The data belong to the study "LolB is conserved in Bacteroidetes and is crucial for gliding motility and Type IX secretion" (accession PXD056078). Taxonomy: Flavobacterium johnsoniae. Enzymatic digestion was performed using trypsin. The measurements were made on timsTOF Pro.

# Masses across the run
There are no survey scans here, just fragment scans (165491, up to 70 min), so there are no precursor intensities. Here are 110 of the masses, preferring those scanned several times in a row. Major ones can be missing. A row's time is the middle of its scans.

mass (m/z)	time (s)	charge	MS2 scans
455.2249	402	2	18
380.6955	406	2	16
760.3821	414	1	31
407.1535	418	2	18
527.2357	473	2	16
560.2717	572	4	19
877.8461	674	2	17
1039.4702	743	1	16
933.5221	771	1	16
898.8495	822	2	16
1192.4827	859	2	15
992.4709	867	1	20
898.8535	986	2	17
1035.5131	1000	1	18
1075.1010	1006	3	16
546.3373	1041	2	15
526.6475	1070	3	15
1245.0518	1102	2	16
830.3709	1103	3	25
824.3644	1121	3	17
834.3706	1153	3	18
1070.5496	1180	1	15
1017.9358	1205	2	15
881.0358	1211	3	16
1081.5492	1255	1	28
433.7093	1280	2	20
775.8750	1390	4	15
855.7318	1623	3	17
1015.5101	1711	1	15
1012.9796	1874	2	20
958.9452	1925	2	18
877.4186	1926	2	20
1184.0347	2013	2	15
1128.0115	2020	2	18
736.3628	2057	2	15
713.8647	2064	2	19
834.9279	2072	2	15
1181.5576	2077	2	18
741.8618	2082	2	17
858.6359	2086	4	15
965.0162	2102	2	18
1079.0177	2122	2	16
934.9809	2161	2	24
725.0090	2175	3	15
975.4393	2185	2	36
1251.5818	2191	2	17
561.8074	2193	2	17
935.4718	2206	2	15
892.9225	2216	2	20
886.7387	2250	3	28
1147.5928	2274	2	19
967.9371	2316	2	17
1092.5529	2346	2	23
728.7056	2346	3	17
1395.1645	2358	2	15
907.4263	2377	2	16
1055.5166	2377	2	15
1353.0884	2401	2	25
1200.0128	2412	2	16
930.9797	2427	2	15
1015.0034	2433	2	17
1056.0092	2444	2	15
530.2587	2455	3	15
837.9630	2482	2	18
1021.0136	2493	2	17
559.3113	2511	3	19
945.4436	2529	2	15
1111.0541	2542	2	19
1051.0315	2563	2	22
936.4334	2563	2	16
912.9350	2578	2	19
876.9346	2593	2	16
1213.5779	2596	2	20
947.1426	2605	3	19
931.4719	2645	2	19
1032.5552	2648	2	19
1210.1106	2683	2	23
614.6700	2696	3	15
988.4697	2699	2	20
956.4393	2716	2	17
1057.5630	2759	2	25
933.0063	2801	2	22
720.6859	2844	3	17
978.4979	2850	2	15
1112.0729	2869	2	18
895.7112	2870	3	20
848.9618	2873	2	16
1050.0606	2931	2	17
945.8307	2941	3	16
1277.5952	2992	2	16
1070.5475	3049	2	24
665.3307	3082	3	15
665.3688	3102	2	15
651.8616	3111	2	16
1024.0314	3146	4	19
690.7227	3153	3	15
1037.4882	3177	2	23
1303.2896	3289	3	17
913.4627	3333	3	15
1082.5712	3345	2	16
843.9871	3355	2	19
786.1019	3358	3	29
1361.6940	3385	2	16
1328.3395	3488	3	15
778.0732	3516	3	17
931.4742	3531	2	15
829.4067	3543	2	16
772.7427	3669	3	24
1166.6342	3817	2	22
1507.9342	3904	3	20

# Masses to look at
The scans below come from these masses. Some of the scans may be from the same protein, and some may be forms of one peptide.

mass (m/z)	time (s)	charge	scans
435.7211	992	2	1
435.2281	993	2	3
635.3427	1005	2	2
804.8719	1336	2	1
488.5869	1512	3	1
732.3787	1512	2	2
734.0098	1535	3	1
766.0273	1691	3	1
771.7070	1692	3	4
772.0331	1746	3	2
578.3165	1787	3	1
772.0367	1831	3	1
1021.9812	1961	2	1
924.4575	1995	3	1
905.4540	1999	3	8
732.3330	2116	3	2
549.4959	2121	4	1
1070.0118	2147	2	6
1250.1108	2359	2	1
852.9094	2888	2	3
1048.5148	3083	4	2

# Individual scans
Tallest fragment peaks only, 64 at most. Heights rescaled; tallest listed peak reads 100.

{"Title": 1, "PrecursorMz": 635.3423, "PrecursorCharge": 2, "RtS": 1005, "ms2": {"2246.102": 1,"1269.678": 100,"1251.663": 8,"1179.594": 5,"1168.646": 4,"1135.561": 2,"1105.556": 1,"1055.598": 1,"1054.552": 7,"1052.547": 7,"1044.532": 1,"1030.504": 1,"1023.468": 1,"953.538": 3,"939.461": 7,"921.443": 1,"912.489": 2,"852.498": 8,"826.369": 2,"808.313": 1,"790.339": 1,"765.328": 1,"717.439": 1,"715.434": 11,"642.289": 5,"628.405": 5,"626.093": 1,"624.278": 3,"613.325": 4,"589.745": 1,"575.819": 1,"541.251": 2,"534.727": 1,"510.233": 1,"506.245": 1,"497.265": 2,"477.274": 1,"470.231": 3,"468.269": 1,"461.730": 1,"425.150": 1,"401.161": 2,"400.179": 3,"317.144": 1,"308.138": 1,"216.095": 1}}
Fragment annotation: 628.41 (y6), 715.43 (y7), 852.50 (y8), 953.54 (y9), 477.27 (y9(2+)), 1168.65 (y11), 216.10 (b2), 317.14 (b3), 642.29 (b6), 826.37 (b8), 939.46 (b9), 470.23 (b9(2+)), 1052.55 (b10), 468.27 (y9-H2O(2+)), 575.82 (y11-H2O(2+)), 400.18 (b4-H2O), 401.16 (b4-NH3), 624.28 (b6-H2O), 921.44 (b9-H2O), 1105.56 (b11-H2O), 1269.68 (p)
Match: TNTTHSPSILAK (very strong)

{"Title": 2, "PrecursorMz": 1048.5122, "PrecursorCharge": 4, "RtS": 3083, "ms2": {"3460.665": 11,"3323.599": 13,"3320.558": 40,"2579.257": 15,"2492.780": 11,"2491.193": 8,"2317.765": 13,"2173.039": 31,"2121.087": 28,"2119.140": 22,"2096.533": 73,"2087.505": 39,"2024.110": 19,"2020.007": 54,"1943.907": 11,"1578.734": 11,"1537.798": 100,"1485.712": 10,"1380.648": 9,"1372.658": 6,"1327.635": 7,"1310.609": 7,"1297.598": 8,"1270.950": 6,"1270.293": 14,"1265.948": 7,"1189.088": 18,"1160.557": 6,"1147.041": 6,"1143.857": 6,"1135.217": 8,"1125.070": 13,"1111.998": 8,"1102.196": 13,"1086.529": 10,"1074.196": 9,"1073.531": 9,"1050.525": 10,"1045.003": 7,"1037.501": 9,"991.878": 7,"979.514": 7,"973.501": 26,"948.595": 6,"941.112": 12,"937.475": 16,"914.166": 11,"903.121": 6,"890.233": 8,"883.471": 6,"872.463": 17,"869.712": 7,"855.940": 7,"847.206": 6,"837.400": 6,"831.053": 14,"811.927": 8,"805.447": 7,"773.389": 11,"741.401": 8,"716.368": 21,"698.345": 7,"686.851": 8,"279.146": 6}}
Fragment annotation: 1537.80 (y15), 2020.01 (y19), 1189.09 (y22(2+)), 2491.19 (y23), 1073.53 (y30(3+)), 716.37 (b7), 773.39 (b8), 872.46 (b9), 973.50 (b10), 1485.71 (b15), 1943.91 (b19), 698.35 (b7-H2O)
Match: N[Deamidated]GLVSMLGVTNGNLNQSNEEVFYTAGPNTNTTHSPSILAK (moderate)

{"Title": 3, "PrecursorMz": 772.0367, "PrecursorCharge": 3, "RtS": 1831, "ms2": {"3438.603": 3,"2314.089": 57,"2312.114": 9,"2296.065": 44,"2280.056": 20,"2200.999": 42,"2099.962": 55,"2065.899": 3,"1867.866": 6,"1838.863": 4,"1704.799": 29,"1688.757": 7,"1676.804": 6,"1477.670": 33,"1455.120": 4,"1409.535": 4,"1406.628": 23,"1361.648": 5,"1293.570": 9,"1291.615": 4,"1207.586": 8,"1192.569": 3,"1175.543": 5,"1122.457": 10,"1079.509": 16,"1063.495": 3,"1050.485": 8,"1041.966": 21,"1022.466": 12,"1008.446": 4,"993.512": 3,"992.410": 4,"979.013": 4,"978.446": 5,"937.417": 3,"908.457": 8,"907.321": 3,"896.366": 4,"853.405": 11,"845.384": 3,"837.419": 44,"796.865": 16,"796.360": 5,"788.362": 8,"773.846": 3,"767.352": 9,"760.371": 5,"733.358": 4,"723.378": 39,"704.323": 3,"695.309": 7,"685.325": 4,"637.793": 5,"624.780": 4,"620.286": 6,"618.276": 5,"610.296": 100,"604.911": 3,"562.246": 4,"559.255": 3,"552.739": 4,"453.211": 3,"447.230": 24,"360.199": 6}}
Fragment annotation: 360.20 (y3), 447.23 (y4), 610.30 (y5), 723.38 (y6), 837.42 (y7), 908.46 (y8), 1079.51 (y10), 978.45 (y17(2+)), 2099.96 (y19), 1050.49 (y19(2+)), 2201.00 (y20), 685.33 (b6), 937.42 (b8), 1008.45 (b9), 618.28 (b11(2+)), 1406.63 (b13), 1477.67 (b14), 796.36 (b15(2+)), 1704.80 (b16), 1867.87 (b17), 1041.97 (y19-NH3(2+)), 552.74 (b10-H2O(2+)), 637.79 (b12-H2O(2+)), 695.31 (b13-NH3(2+)), 1676.80 (a16), 2314.09 (p)
Match: LTGSYYHN[Deamidated]ANLGNANIYSANR (strong)

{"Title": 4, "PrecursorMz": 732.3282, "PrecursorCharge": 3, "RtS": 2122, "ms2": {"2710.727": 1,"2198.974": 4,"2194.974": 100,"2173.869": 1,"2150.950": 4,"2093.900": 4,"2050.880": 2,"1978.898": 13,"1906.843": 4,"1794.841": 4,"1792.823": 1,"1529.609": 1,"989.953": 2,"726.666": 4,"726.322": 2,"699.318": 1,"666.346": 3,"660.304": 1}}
Fragment annotation: nothing assigned
Match: none found

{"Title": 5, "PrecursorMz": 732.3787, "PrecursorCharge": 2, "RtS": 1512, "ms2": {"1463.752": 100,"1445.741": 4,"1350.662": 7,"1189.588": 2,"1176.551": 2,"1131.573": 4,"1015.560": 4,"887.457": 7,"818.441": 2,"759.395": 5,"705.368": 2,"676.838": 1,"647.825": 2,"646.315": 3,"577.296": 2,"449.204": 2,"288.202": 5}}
Fragment annotation: 288.20 (y2), 646.32 (y5), 759.40 (y6), 887.46 (y7), 1015.56 (y8), 1350.66 (y11), 449.20 (b4), 577.30 (b5), 818.44 (b7), 1176.55 (b10), 1463.75 (p)
Match: LGYDKQLNEDLR (very strong)

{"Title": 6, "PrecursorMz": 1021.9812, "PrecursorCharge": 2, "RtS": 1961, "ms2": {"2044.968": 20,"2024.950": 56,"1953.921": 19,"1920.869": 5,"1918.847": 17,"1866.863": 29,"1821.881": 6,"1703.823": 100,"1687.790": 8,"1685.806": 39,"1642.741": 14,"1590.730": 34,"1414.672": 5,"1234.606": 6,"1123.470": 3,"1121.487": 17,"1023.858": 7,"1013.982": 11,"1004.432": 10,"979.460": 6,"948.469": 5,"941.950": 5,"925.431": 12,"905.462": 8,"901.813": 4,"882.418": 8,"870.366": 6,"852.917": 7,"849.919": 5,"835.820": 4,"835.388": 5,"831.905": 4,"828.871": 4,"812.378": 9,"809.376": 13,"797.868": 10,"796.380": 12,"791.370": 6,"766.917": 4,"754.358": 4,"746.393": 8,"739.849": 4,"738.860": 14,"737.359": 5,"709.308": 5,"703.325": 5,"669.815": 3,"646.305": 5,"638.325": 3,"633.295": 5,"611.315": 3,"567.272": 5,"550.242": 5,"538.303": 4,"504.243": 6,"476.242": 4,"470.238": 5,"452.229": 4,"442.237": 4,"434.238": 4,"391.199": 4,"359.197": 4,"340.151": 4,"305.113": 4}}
Fragment annotation: 340.15 (y3), 567.27 (y5), 638.33 (y6), 809.38 (y8), 359.20 (b4), 1121.49 (b10), 1234.61 (b11), 646.31 (b12(2+)), 703.33 (b13(2+)), 738.86 (b14(2+)), 1590.73 (b15), 1703.82 (b16), 1866.86 (b17), 1953.92 (b18), 550.24 (y5-NH3), 791.37 (y8-H2O), 504.24 (b5-H2O), 1685.81 (b16-H2O), 925.43 (b17-NH3(2+)), 391.20 (NIY internal)
Match: LTGSYYHNANLGNANIYSA (very strong)

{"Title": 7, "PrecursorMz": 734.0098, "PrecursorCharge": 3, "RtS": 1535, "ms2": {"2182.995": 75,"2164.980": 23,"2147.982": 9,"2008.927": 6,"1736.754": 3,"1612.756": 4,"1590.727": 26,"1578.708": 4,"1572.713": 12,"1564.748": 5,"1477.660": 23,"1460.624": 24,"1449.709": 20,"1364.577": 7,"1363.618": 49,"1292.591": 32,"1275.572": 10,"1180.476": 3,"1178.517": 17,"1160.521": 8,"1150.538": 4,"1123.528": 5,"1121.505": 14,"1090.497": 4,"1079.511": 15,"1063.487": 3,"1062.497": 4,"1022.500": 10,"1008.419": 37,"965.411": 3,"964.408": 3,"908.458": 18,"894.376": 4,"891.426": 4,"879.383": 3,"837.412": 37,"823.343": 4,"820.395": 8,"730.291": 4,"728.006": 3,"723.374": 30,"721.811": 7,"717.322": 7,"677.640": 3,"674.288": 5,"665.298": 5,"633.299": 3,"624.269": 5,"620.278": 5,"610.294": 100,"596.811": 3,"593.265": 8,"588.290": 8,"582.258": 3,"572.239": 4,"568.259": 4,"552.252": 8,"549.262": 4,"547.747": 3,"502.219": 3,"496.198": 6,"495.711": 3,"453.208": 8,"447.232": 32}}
Relative to scan 3, the neutral mass is about 114.08 Da lighter. Recurring here: scan 3's y4, y5, y6, y7, y8 and y10. Moved by the same mass: scan 3's b8 to 823.34 (b7 here), b9 to 894.38 (b8 here), b14 to 1363.62 (b13 here), b16 to 1590.73 (b15 here).
Fragment annotation: 447.23 (y4), 610.29 (y5), 723.37 (y6), 837.41 (y7), 908.46 (y8), 1022.50 (y9), 1079.51 (y10), 596.81 (y11(2+)), 572.24 (b5), 823.34 (b7), 894.38 (b8), 1008.42 (b9), 1121.51 (b10), 1178.52 (b11), 1292.59 (b12), 1363.62 (b13), 1477.66 (b14), 1590.73 (b15), 593.27 (y5-NH3), 820.40 (y7-NH3), 891.43 (y8-NH3), 1062.50 (y10-NH3), 588.29 (y11-NH3(2+)), 495.71 (b9-H2O(2+)), 496.20 (b9-NH3(2+)), 552.25 (b10-H2O(2+)), 1160.52 (b11-H2O), 1460.62 (b14-NH3), 1572.71 (b15-H2O), 1736.75 (b16-NH3), 728.01 (p-H2O(3+))
Match: TGSYYHNANLGNANIYSANR (very strong)

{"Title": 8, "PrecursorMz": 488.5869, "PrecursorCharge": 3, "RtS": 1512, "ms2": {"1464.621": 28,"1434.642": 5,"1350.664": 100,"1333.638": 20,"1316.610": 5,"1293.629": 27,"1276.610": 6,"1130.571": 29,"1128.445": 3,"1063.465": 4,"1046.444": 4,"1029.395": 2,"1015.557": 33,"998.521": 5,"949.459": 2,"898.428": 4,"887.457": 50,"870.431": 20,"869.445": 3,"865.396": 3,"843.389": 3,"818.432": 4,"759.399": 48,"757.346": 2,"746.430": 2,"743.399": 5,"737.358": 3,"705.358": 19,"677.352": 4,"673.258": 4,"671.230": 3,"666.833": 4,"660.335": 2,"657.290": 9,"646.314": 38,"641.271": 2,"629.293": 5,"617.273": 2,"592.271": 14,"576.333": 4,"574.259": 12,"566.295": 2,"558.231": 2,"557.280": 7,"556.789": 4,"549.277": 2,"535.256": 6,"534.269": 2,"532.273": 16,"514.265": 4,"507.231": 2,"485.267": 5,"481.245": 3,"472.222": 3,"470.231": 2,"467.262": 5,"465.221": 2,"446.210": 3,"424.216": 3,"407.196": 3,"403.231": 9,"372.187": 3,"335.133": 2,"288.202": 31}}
The same neutral mass as scan 5, in a different charge state and at about the same time. The peaks in common include that scan's b7, y2, y5, y6, y7, y8 and y11.
Fragment annotation: 288.20 (y2), 403.23 (y3), 532.27 (y4), 646.31 (y5), 759.40 (y6), 887.46 (y7), 1015.56 (y8), 1130.57 (y9), 1293.63 (y10), 1350.66 (y11), 705.36 (b6), 818.43 (b7), 514.27 (y4-H2O), 629.29 (y5-NH3), 869.45 (y7-H2O), 870.43 (y7-NH3), 998.52 (y8-NH3), 556.79 (y9-H2O(2+)), 557.28 (y9-NH3(2+)), 1276.61 (y10-NH3), 1333.64 (y11-NH3), 666.83 (y11-H2O(2+)), 372.19 (DKQ internal)
Match: LGYDKQLNEDLR (very strong)

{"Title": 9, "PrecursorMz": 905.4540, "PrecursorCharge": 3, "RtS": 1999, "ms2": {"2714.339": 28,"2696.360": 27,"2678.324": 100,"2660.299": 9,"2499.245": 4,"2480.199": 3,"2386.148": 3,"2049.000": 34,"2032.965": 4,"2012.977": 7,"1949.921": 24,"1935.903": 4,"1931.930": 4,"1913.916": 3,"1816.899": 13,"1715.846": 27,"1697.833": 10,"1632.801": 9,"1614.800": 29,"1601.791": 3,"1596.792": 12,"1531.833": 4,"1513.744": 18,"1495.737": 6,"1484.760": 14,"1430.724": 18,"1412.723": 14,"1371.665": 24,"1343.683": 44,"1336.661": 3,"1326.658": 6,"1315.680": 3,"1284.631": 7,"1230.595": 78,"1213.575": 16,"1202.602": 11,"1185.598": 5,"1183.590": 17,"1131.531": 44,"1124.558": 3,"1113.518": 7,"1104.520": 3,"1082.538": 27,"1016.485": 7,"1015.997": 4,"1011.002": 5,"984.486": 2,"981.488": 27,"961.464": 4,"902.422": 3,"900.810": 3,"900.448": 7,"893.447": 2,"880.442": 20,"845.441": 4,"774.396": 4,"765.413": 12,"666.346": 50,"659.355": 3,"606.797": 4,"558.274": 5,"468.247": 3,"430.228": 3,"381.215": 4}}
Fragment annotation: 381.22 (y3), 468.25 (y4), 666.35 (y6), 765.41 (y7), 880.44 (y8), 981.49 (y9), 1082.54 (y10), 1183.59 (y11), 1284.63 (y12), 1371.67 (y13), 1484.76 (y14), 1697.83 (y16), 2386.15 (y23), 2499.25 (y24), 430.23 (b4), 774.40 (b7), 845.44 (b8), 1131.53 (b11), 1230.60 (b12), 1343.68 (b13), 1430.72 (b14), 1632.80 (b16), 1949.92 (b19), 2049.00 (b20), 1113.52 (b11-H2O), 1213.58 (b12-NH3), 606.80 (b12-H2O(2+)), 1326.66 (b13-NH3), 1412.72 (b14-H2O), 1513.74 (b15-H2O), 1614.80 (b16-H2O), 1715.85 (b17-H2O), 1816.90 (b18-H2O), 1931.93 (b19-H2O), 1016.00 (b20-H2O(2+)), 1016.49 (b20-NH3(2+)), 1202.60 (a12), 1315.68 (a13), 2714.34 (p)
Match: NTITKTDADGNVISTTTTDVPTSFSK (very strong)

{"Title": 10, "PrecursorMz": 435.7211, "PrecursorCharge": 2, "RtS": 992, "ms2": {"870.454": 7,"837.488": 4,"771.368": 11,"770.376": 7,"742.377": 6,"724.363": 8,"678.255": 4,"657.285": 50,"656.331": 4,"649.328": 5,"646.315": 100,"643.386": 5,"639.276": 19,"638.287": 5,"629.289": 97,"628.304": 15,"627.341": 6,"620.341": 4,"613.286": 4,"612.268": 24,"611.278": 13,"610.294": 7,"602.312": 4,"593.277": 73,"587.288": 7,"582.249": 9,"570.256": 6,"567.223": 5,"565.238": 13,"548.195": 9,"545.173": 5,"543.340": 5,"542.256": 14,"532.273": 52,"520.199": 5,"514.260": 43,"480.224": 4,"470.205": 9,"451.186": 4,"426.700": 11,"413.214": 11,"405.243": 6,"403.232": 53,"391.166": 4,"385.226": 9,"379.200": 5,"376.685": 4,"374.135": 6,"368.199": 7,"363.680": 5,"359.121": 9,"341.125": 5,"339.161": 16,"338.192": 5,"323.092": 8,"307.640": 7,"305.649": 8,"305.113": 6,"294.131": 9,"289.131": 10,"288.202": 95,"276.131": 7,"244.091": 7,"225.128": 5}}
Against scan 8, this peptide measures about 593.31 Da lighter. Shared peaks include that scan's y2, y3, y4 and y5.
Fragment annotation: 288.20 (y2), 403.23 (y3), 532.27 (y4), 646.32 (y5), 339.16 (b3), 385.23 (y3-H2O), 514.26 (y4-H2O), 628.30 (y5-H2O), 629.29 (y5-NH3), 742.38 (y6-NH3), 451.19 (b4-NH3), 244.09 (NE internal), 359.12 (NED internal)
Match: [Gln->pyro-Glu]-QLNEDLR (very strong)

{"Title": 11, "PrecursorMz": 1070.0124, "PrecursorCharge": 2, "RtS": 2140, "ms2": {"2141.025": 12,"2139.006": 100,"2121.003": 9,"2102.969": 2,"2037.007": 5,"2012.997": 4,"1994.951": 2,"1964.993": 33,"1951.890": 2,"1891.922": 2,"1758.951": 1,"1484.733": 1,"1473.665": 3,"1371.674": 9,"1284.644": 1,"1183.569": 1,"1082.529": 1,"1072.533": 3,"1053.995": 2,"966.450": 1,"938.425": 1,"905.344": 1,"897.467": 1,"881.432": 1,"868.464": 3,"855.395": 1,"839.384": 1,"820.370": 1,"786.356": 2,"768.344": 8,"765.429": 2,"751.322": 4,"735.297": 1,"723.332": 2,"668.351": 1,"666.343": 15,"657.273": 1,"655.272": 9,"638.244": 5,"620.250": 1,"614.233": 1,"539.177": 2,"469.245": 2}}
Fragment annotation: 666.34 (y6), 765.43 (y7), 1082.53 (y10), 1183.57 (y11), 1284.64 (y12), 1371.67 (y13), 1484.73 (y14), 655.27 (b7), 768.34 (b8), 855.40 (b9), 1473.67 (b15), 539.18 (b6-NH3), 638.24 (b7-NH3), 751.32 (b8-NH3), 938.43 (b10-H2O), 2139.01 (p)
Match: T[Dehydrated]DADGNVISTTTTDVPTSFSK (very weak); TD[Dehydrated]ADGNVISTTTTDVPTSFSK (very weak); TDAD[Dehydrated]GNVISTTTTDVPTSFSK (very weak)
The site of the modification is ambiguous.

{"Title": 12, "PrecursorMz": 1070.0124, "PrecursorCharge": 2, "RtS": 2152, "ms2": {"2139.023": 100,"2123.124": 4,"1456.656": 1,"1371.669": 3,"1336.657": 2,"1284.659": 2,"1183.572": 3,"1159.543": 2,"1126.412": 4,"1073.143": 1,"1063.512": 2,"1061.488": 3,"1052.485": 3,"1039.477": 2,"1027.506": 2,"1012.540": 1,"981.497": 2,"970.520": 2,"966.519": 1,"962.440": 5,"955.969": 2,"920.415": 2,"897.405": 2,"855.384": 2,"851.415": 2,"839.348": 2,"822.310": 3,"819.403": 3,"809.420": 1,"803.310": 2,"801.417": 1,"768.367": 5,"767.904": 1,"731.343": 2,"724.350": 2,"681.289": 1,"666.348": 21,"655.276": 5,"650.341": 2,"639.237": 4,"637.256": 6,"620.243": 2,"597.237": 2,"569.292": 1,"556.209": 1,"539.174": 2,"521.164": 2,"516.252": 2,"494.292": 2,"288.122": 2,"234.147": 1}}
Against scan 9, this peptide measures about 575.33 Da lighter. Shared peaks include scan 9's y6, y9, y11, y12 and y13. Shifted by that mass: scan 9's b11 to 556.21 (b6 here), b12 to 655.28 (b7 here), b13 to 768.37 (b8 here), b14 to 855.38 (b9 here).
Fragment annotation: 234.15 (y2), 569.29 (y5), 666.35 (y6), 981.50 (y9), 1183.57 (y11), 1284.66 (y12), 1371.67 (y13), 288.12 (b3), 556.21 (b6), 655.28 (b7), 768.37 (b8), 855.38 (b9), 539.17 (b6-NH3), 637.26 (b7-H2O), 1039.48 (b11-H2O), 1456.66 (b15-NH3), 1061.49 (p-NH3(2+)), 2139.02 (p)
Match: TDAD[Dehydrated]GNVISTTTTDVPTSFSK (moderate); T[Dehydrated]DADGNVISTTTTDVPTSFSK (very weak)
The site of the modification is ambiguous.

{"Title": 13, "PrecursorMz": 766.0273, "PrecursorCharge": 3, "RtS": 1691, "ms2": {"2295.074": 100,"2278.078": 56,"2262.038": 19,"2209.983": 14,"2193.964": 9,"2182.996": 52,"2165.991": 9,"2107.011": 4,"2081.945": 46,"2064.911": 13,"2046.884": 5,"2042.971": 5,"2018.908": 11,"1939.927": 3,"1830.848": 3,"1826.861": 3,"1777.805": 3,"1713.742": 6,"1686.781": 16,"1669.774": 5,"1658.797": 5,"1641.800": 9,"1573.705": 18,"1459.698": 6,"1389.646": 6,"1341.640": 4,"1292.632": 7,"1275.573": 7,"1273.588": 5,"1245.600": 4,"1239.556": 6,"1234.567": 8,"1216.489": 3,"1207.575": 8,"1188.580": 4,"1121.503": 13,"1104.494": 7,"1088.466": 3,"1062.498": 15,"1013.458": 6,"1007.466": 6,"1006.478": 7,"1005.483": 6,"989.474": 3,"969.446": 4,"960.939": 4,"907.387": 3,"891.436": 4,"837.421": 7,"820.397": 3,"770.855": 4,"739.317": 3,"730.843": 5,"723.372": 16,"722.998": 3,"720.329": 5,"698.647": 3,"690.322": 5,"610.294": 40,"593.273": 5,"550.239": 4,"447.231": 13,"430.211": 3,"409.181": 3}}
Against scan 3, the neutral mass is about 18.03 Da lighter. The peaks in common include scan 3's y4, y5, y6 and y7. Shifted by that mass, divided by the ion's charge: that scan's b16 to 1686.78, y17(2+) to 969.45, y19 to 2081.95, y20 to 2183.00.
Fragment annotation: 447.23 (y4), 610.29 (y5), 723.37 (y6), 837.42 (y7), 1005.48 (y9), 1062.50 (y10), 969.45 (y17(2+)), 2081.95 (y19), 2183.00 (y20), 1007.47 (b9), 1121.50 (b10), 1573.71 (b15), 1686.78 (b16), 593.27 (y5-NH3), 820.40 (y7-NH3), 891.44 (y8-NH3), 960.94 (y17-NH3(2+)), 2064.91 (y19-NH3), 1273.59 (b12-H2O), 1669.77 (b16-NH3), 1658.80 (a16), 1006.48 (y9 13C)
Match: LTGSYYHNANLGN[Ammonia-loss]ANIYSANR (moderate); LTGSYYHNANLGNAN[Ammonia-loss]IYSANR (very weak)
The site of the modification is ambiguous.

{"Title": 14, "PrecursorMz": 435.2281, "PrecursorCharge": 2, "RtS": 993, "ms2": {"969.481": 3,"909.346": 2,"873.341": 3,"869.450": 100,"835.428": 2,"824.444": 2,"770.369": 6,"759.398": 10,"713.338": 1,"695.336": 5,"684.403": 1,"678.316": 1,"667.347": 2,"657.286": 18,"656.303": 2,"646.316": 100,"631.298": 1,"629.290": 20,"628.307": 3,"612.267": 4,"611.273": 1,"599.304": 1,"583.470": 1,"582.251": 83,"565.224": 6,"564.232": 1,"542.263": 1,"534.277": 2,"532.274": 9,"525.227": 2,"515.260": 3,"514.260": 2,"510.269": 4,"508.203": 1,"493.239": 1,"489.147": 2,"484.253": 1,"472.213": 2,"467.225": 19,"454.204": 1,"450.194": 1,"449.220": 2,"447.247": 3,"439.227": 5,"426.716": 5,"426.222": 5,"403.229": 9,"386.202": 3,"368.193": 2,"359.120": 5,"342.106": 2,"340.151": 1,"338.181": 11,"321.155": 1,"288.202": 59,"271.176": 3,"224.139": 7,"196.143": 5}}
Fragment annotation: nothing assigned
Match: no peptide assigned

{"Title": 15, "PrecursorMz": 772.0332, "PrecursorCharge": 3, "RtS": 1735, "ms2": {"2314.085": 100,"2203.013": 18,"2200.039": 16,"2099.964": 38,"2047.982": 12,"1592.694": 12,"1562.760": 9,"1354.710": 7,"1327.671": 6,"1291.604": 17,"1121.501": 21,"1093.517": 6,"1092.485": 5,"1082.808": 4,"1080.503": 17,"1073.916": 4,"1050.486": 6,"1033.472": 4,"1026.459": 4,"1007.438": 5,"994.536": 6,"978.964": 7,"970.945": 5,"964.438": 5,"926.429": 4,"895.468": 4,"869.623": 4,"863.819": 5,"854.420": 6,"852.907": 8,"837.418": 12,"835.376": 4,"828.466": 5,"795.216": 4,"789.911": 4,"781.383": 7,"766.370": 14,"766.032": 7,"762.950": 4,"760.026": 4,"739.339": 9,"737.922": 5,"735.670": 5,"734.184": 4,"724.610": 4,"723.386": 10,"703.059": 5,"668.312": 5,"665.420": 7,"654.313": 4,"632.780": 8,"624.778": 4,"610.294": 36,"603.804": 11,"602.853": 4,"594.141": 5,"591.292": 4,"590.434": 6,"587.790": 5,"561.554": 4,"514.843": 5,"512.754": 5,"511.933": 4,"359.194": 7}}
Same precursor as scan 3, but 2 min earlier. A modification may sit on another residue here, which would move the fragments between the two sites. The peaks in common include that scan's y5, y6, y7, y19 and y19(2+).
Fragment annotation: 610.29 (y5), 723.39 (y6), 837.42 (y7), 1080.50 (y10), 654.31 (y12(2+)), 2099.96 (y19), 1050.49 (y19(2+)), 359.19 (b4), 1007.44 (b9), 1121.50 (b10), 1291.60 (b12), 739.34 (b14(2+)), 852.91 (b16(2+)), 1092.49 (y20-NH3(2+)), 766.03 (p-H2O(3+)), 766.37 (p-NH3(3+)), 2314.09 (p)
Match: LTGSYYHNANLGN[Deamidated]ANIYSANR (strong)

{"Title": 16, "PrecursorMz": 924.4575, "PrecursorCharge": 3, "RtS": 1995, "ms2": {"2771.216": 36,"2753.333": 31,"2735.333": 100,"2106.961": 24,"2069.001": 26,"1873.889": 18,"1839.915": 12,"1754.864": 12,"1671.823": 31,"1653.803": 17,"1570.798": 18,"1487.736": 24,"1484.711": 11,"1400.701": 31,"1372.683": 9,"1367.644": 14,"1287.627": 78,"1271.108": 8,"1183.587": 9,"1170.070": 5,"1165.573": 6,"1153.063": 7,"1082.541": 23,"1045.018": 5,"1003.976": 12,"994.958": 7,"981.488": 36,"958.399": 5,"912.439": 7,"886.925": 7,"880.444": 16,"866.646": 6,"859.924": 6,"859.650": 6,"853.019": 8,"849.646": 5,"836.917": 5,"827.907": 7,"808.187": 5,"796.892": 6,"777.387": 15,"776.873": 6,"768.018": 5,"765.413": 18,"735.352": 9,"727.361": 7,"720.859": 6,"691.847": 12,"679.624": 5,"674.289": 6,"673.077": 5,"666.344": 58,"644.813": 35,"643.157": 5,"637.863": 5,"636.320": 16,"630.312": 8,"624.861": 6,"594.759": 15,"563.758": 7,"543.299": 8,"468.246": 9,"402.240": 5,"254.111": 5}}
Fragment annotation: 468.25 (y4), 666.34 (y6), 765.41 (y7), 880.44 (y8), 981.49 (y9), 1082.54 (y10), 1183.59 (y11), 1754.86 (y17), 1287.63 (b12), 1400.70 (b13), 1487.74 (b14), 1003.98 (b19(2+)), 1165.57 (y11-H2O), 691.85 (b13-H2O(2+)), 1671.82 (b16-H2O), 836.92 (b16-NH3(2+)), 886.93 (b17-H2O(2+)), 1873.89 (b18-H2O)
Match: NTITK[Carbamidomethyl]TDADGNVISTTTTDVPTSFSK (very weak)

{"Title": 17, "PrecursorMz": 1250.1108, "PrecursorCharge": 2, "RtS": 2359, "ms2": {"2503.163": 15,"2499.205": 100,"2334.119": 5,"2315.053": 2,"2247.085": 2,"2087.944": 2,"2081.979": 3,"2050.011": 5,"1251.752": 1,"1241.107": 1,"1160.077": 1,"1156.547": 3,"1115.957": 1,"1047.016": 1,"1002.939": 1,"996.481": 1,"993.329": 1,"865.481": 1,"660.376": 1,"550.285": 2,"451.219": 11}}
Against scan 9, the neutral mass is about 215.13 Da lighter. Moved by the same mass: scan 9's y6 to 451.22 (y4 here), y7 to 550.29 (y5 here), y13 to 1156.55 (y11 here).
Fragment annotation: 451.22 (y4), 550.29 (y5), 1156.55 (y11), 2247.09 (b22), 2334.12 (b23), 1241.11 (p-H2O(2+)), 2499.21 (p)
Match: NTITKTDADGNVISTTTTDVPTSF (weak)

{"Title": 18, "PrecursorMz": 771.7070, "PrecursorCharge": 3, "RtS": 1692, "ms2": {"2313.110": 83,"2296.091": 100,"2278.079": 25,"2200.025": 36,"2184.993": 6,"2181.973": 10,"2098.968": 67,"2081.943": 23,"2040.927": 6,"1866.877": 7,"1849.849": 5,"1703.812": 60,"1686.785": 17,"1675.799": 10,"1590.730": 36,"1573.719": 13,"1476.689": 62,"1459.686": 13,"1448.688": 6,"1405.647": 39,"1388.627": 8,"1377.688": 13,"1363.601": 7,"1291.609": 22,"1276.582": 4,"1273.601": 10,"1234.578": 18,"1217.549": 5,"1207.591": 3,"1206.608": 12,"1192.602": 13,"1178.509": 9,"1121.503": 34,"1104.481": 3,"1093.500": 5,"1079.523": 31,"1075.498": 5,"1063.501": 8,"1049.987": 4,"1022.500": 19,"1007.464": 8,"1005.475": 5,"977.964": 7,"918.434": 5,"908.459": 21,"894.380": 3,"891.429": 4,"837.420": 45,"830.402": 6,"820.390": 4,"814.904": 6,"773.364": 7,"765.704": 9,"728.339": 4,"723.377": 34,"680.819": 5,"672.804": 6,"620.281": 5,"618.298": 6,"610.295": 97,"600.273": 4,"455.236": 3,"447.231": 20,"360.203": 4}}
Relative to scan 15, the neutral mass is about 0.98 Da lighter. Recurring here: that scan's b10, b12, y5, y6 and y7. Moved by the same mass, divided by the ion's charge: that scan's y10 to 1079.52, y19 to 2098.97, y19(2+) to 1049.99.
Fragment annotation: 360.20 (y3), 447.23 (y4), 610.30 (y5), 723.38 (y6), 837.42 (y7), 908.46 (y8), 1022.50 (y9), 1079.52 (y10), 1192.60 (y11), 1377.69 (y13), 814.90 (y15(2+)), 977.96 (y17(2+)), 2098.97 (y19), 1049.99 (y19(2+)), 2200.03 (y20), 1007.46 (b9), 1121.50 (b10), 1234.58 (b11), 1291.61 (b12), 1405.65 (b13), 1476.69 (b14), 1590.73 (b15), 1703.81 (b16), 1866.88 (b17), 820.39 (y7-NH3), 891.43 (y8-NH3), 1005.48 (y9-NH3), 2081.94 (y19-NH3), 1104.48 (b10-NH3), 1217.55 (b11-NH3), 1273.60 (b12-H2O), 1388.63 (b13-NH3), 1573.72 (b15-NH3), 1686.79 (b16-NH3), 1849.85 (b17-NH3), 1093.50 (a10), 1448.69 (a14), 765.70 (p-H2O(3+)), 2313.11 (p)
Match: LTGSYYHNANLGNANIYSANR (very strong)

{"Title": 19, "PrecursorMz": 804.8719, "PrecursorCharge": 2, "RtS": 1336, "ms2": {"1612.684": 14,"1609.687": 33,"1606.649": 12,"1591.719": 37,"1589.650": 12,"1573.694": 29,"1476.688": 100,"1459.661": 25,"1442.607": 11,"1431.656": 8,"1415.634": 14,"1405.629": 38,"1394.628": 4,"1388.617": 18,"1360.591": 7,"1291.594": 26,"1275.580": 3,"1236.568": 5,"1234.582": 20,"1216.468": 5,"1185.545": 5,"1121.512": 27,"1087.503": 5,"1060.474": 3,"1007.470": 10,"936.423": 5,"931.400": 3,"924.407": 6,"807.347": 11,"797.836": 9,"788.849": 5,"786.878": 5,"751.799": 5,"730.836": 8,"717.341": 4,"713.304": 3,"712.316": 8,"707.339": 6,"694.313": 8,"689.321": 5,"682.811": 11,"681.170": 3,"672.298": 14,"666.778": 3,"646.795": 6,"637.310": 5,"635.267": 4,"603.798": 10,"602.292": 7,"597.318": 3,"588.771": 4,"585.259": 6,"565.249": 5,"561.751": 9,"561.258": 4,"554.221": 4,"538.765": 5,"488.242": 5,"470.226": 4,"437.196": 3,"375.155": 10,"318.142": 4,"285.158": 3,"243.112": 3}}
Compared with scan 6, the neutral mass is about 434.22 Da lighter. Shared peaks include scan 6's b10 and b11. Moved by the same mass: that scan's y8 to 375.16 (y4 here).
Fragment annotation: 318.14 (y3), 375.16 (y4), 488.24 (y5), 602.29 (y6), 1087.50 (y10), 1394.63 (y13), 936.42 (b8), 1007.47 (b9), 1121.51 (b10), 561.26 (b10(2+)), 1234.58 (b11), 1291.59 (b12), 1405.63 (b13), 1476.69 (b14), 585.26 (y6-NH3), 637.31 (b12-H2O(2+)), 1388.62 (b13-NH3), 694.31 (b13-H2O(2+)), 1459.66 (b14-NH3), 285.16 (NLG internal)
Match: LTGSYYHNANLGNAN (very strong)

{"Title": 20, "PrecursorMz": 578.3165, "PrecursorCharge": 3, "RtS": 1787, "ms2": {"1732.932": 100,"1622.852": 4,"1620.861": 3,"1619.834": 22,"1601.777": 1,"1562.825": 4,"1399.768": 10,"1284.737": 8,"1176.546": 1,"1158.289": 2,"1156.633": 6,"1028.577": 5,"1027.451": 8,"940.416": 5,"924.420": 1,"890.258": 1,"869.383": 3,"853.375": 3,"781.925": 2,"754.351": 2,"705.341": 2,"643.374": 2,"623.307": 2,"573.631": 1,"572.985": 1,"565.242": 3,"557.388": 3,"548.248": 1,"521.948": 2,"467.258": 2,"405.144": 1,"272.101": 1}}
Against scan 5, this peptide measures about 269.18 Da heavier. Recurring here: scan 5's b10. Shifted by that mass: scan 5's y2 to 557.39 (y4 here), y6 to 1028.58 (y8 here), y7 to 1156.63 (y9 here), y8 to 1284.74 (y10 here), y11 to 1619.83 (y13 here).
Fragment annotation: 557.39 (y4), 1028.58 (y8), 1156.63 (y9), 1284.74 (y10), 1399.77 (y11), 467.26 (y11(3+)), 1562.83 (y12), 781.93 (y12(2+)), 1619.83 (y13), 1176.55 (b10), 1732.93 (p)
Match: LGYDKQLNEDLRIR (very strong)

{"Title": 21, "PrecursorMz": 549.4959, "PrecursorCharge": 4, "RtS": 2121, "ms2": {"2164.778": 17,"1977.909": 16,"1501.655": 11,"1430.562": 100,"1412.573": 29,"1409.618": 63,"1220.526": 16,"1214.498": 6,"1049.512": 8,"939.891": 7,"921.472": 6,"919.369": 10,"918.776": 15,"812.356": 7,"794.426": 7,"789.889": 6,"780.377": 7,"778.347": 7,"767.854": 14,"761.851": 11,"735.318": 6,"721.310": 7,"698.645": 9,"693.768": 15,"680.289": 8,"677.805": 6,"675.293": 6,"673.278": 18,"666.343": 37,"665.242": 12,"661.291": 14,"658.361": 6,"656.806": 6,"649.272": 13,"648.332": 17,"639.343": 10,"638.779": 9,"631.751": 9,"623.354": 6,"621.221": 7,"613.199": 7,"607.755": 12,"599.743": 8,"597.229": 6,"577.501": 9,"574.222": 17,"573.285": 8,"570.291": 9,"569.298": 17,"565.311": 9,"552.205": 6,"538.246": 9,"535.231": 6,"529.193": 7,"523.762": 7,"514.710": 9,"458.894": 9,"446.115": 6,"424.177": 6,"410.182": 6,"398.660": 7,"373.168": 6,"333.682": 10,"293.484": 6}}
Fragment annotation: 569.30 (y5), 666.34 (y6), 333.68 (y6(2+)), 1409.62 (y13), 761.85 (y14(2+)), 673.28 (b7), 1430.56 (b14), 648.33 (y6-H2O), 1412.57 (b14-H2O)
Match: TDADGNVISTTTTDVPTSFSK with a calcium ion in place of two protons (+37.947 Da) (unlocalised) (weak)

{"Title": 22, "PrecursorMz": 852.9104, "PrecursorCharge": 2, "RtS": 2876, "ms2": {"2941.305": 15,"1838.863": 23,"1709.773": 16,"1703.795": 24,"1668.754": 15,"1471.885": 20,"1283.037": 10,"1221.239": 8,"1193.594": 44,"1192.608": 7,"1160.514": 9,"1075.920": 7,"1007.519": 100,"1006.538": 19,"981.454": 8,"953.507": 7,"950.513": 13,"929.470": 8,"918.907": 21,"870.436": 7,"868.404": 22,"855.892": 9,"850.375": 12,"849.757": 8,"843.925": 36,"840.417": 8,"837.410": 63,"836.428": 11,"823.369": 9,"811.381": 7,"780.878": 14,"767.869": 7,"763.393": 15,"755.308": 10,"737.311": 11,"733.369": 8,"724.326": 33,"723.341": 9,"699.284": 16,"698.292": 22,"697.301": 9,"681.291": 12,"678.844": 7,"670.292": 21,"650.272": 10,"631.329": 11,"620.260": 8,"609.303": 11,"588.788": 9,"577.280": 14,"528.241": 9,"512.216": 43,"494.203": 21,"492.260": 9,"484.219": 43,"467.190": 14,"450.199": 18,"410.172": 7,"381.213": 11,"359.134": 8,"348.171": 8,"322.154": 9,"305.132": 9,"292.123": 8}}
Fragment annotation: 381.21 (y3), 609.30 (y5), 724.33 (y6), 837.41 (y7), 1007.52 (y9), 1193.59 (y10), 678.84 (y11(2+)), 780.88 (y13(2+)), 512.22 (b5), 698.29 (b6), 755.31 (b7), 868.40 (b8), 588.79 (y10-NH3(2+)), 494.20 (b5-H2O), 737.31 (b7-H2O), 850.38 (b8-H2O), 484.22 (a5)
Match: SGFGYWGILN[Deamidated]NNAYK (strong); SGFGYWGILNNN[Deamidated]AYK (very weak); SGFGYWGILNN[Deamidated]NAYK (very weak)
The site of the modification is ambiguous.

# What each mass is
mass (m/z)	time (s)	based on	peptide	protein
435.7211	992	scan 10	[Gln->pyro-Glu]-QLNEDLR	Porin (A5FJ03)
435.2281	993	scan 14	unknown	-
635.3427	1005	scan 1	TNTTHSPSILAK	Porin (A5FJ03)
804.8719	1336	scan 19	LTGSYYHNANLGNAN	Porin (A5FJ03)
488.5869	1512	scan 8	LGYDKQLNEDLR	Porin (A5FJ03)
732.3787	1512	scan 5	LGYDKQLNEDLR	Porin (A5FJ03)
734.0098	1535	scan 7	TGSYYHNANLGNANIYSANR	Porin (A5FJ03)
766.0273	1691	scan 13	LTGSYYHNANLGN[Ammonia-loss]ANIYSANR (uncertain)	Porin (A5FJ03), if the peptide is right
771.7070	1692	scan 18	LTGSYYHNANLGNANIYSANR	Porin (A5FJ03)
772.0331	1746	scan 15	LTGSYYHNANLGN[Deamidated]ANIYSANR	Porin (A5FJ03)
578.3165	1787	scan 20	LGYDKQLNEDLRIR	Porin (A5FJ03)
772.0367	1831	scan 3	LTGSYYHN[Deamidated]ANLGNANIYSANR	Porin (A5FJ03)
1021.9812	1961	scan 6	LTGSYYHNANLGNANIYSA	Porin (A5FJ03)
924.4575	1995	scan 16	NTITK[Carbamidomethyl]TDADGNVISTTTTDVPTSFSK (only a guess)	Porin (A5FJ03), if the peptide is right
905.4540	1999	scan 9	NTITKTDADGNVISTTTTDVPTSFSK	Porin (A5FJ03)
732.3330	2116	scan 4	unknown	-
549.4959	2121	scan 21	TDADGNVISTTTTDVPTSFSK, carrying a calcium ion in place of two protons (+37.947 Da) at an undetermined site (only a guess)	Porin (A5FJ03), if the peptide is right
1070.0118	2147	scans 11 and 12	TDAD[Dehydrated]GNVISTTTTDVPTSFSK (uncertain)	Porin (A5FJ03), if the peptide is right
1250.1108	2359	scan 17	NTITKTDADGNVISTTTTDVPTSF (uncertain)	Porin (A5FJ03), if the peptide is right
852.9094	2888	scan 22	SGFGYWGILN[Deamidated]NNAYK (site uncertain)	Porin (A5FJ03)
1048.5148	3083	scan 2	N[Deamidated]GLVSMLGVTNGNLNQSNEEVFYTAGPNTNTTHSPSILAK (uncertain)	Porin (A5FJ03), if the peptide is right

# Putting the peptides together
- Scans 1, 3, 5, 6, 7, 8, 9, 10, 15, 18, 19, 20 and 22: 10 peptides of Porin (Fjoh_1779, A5FJ03). These scans cover residues 243-330 of its 483 residues. Scans 2, 11, 12, 13, 16, 17 and 21 may belong here too.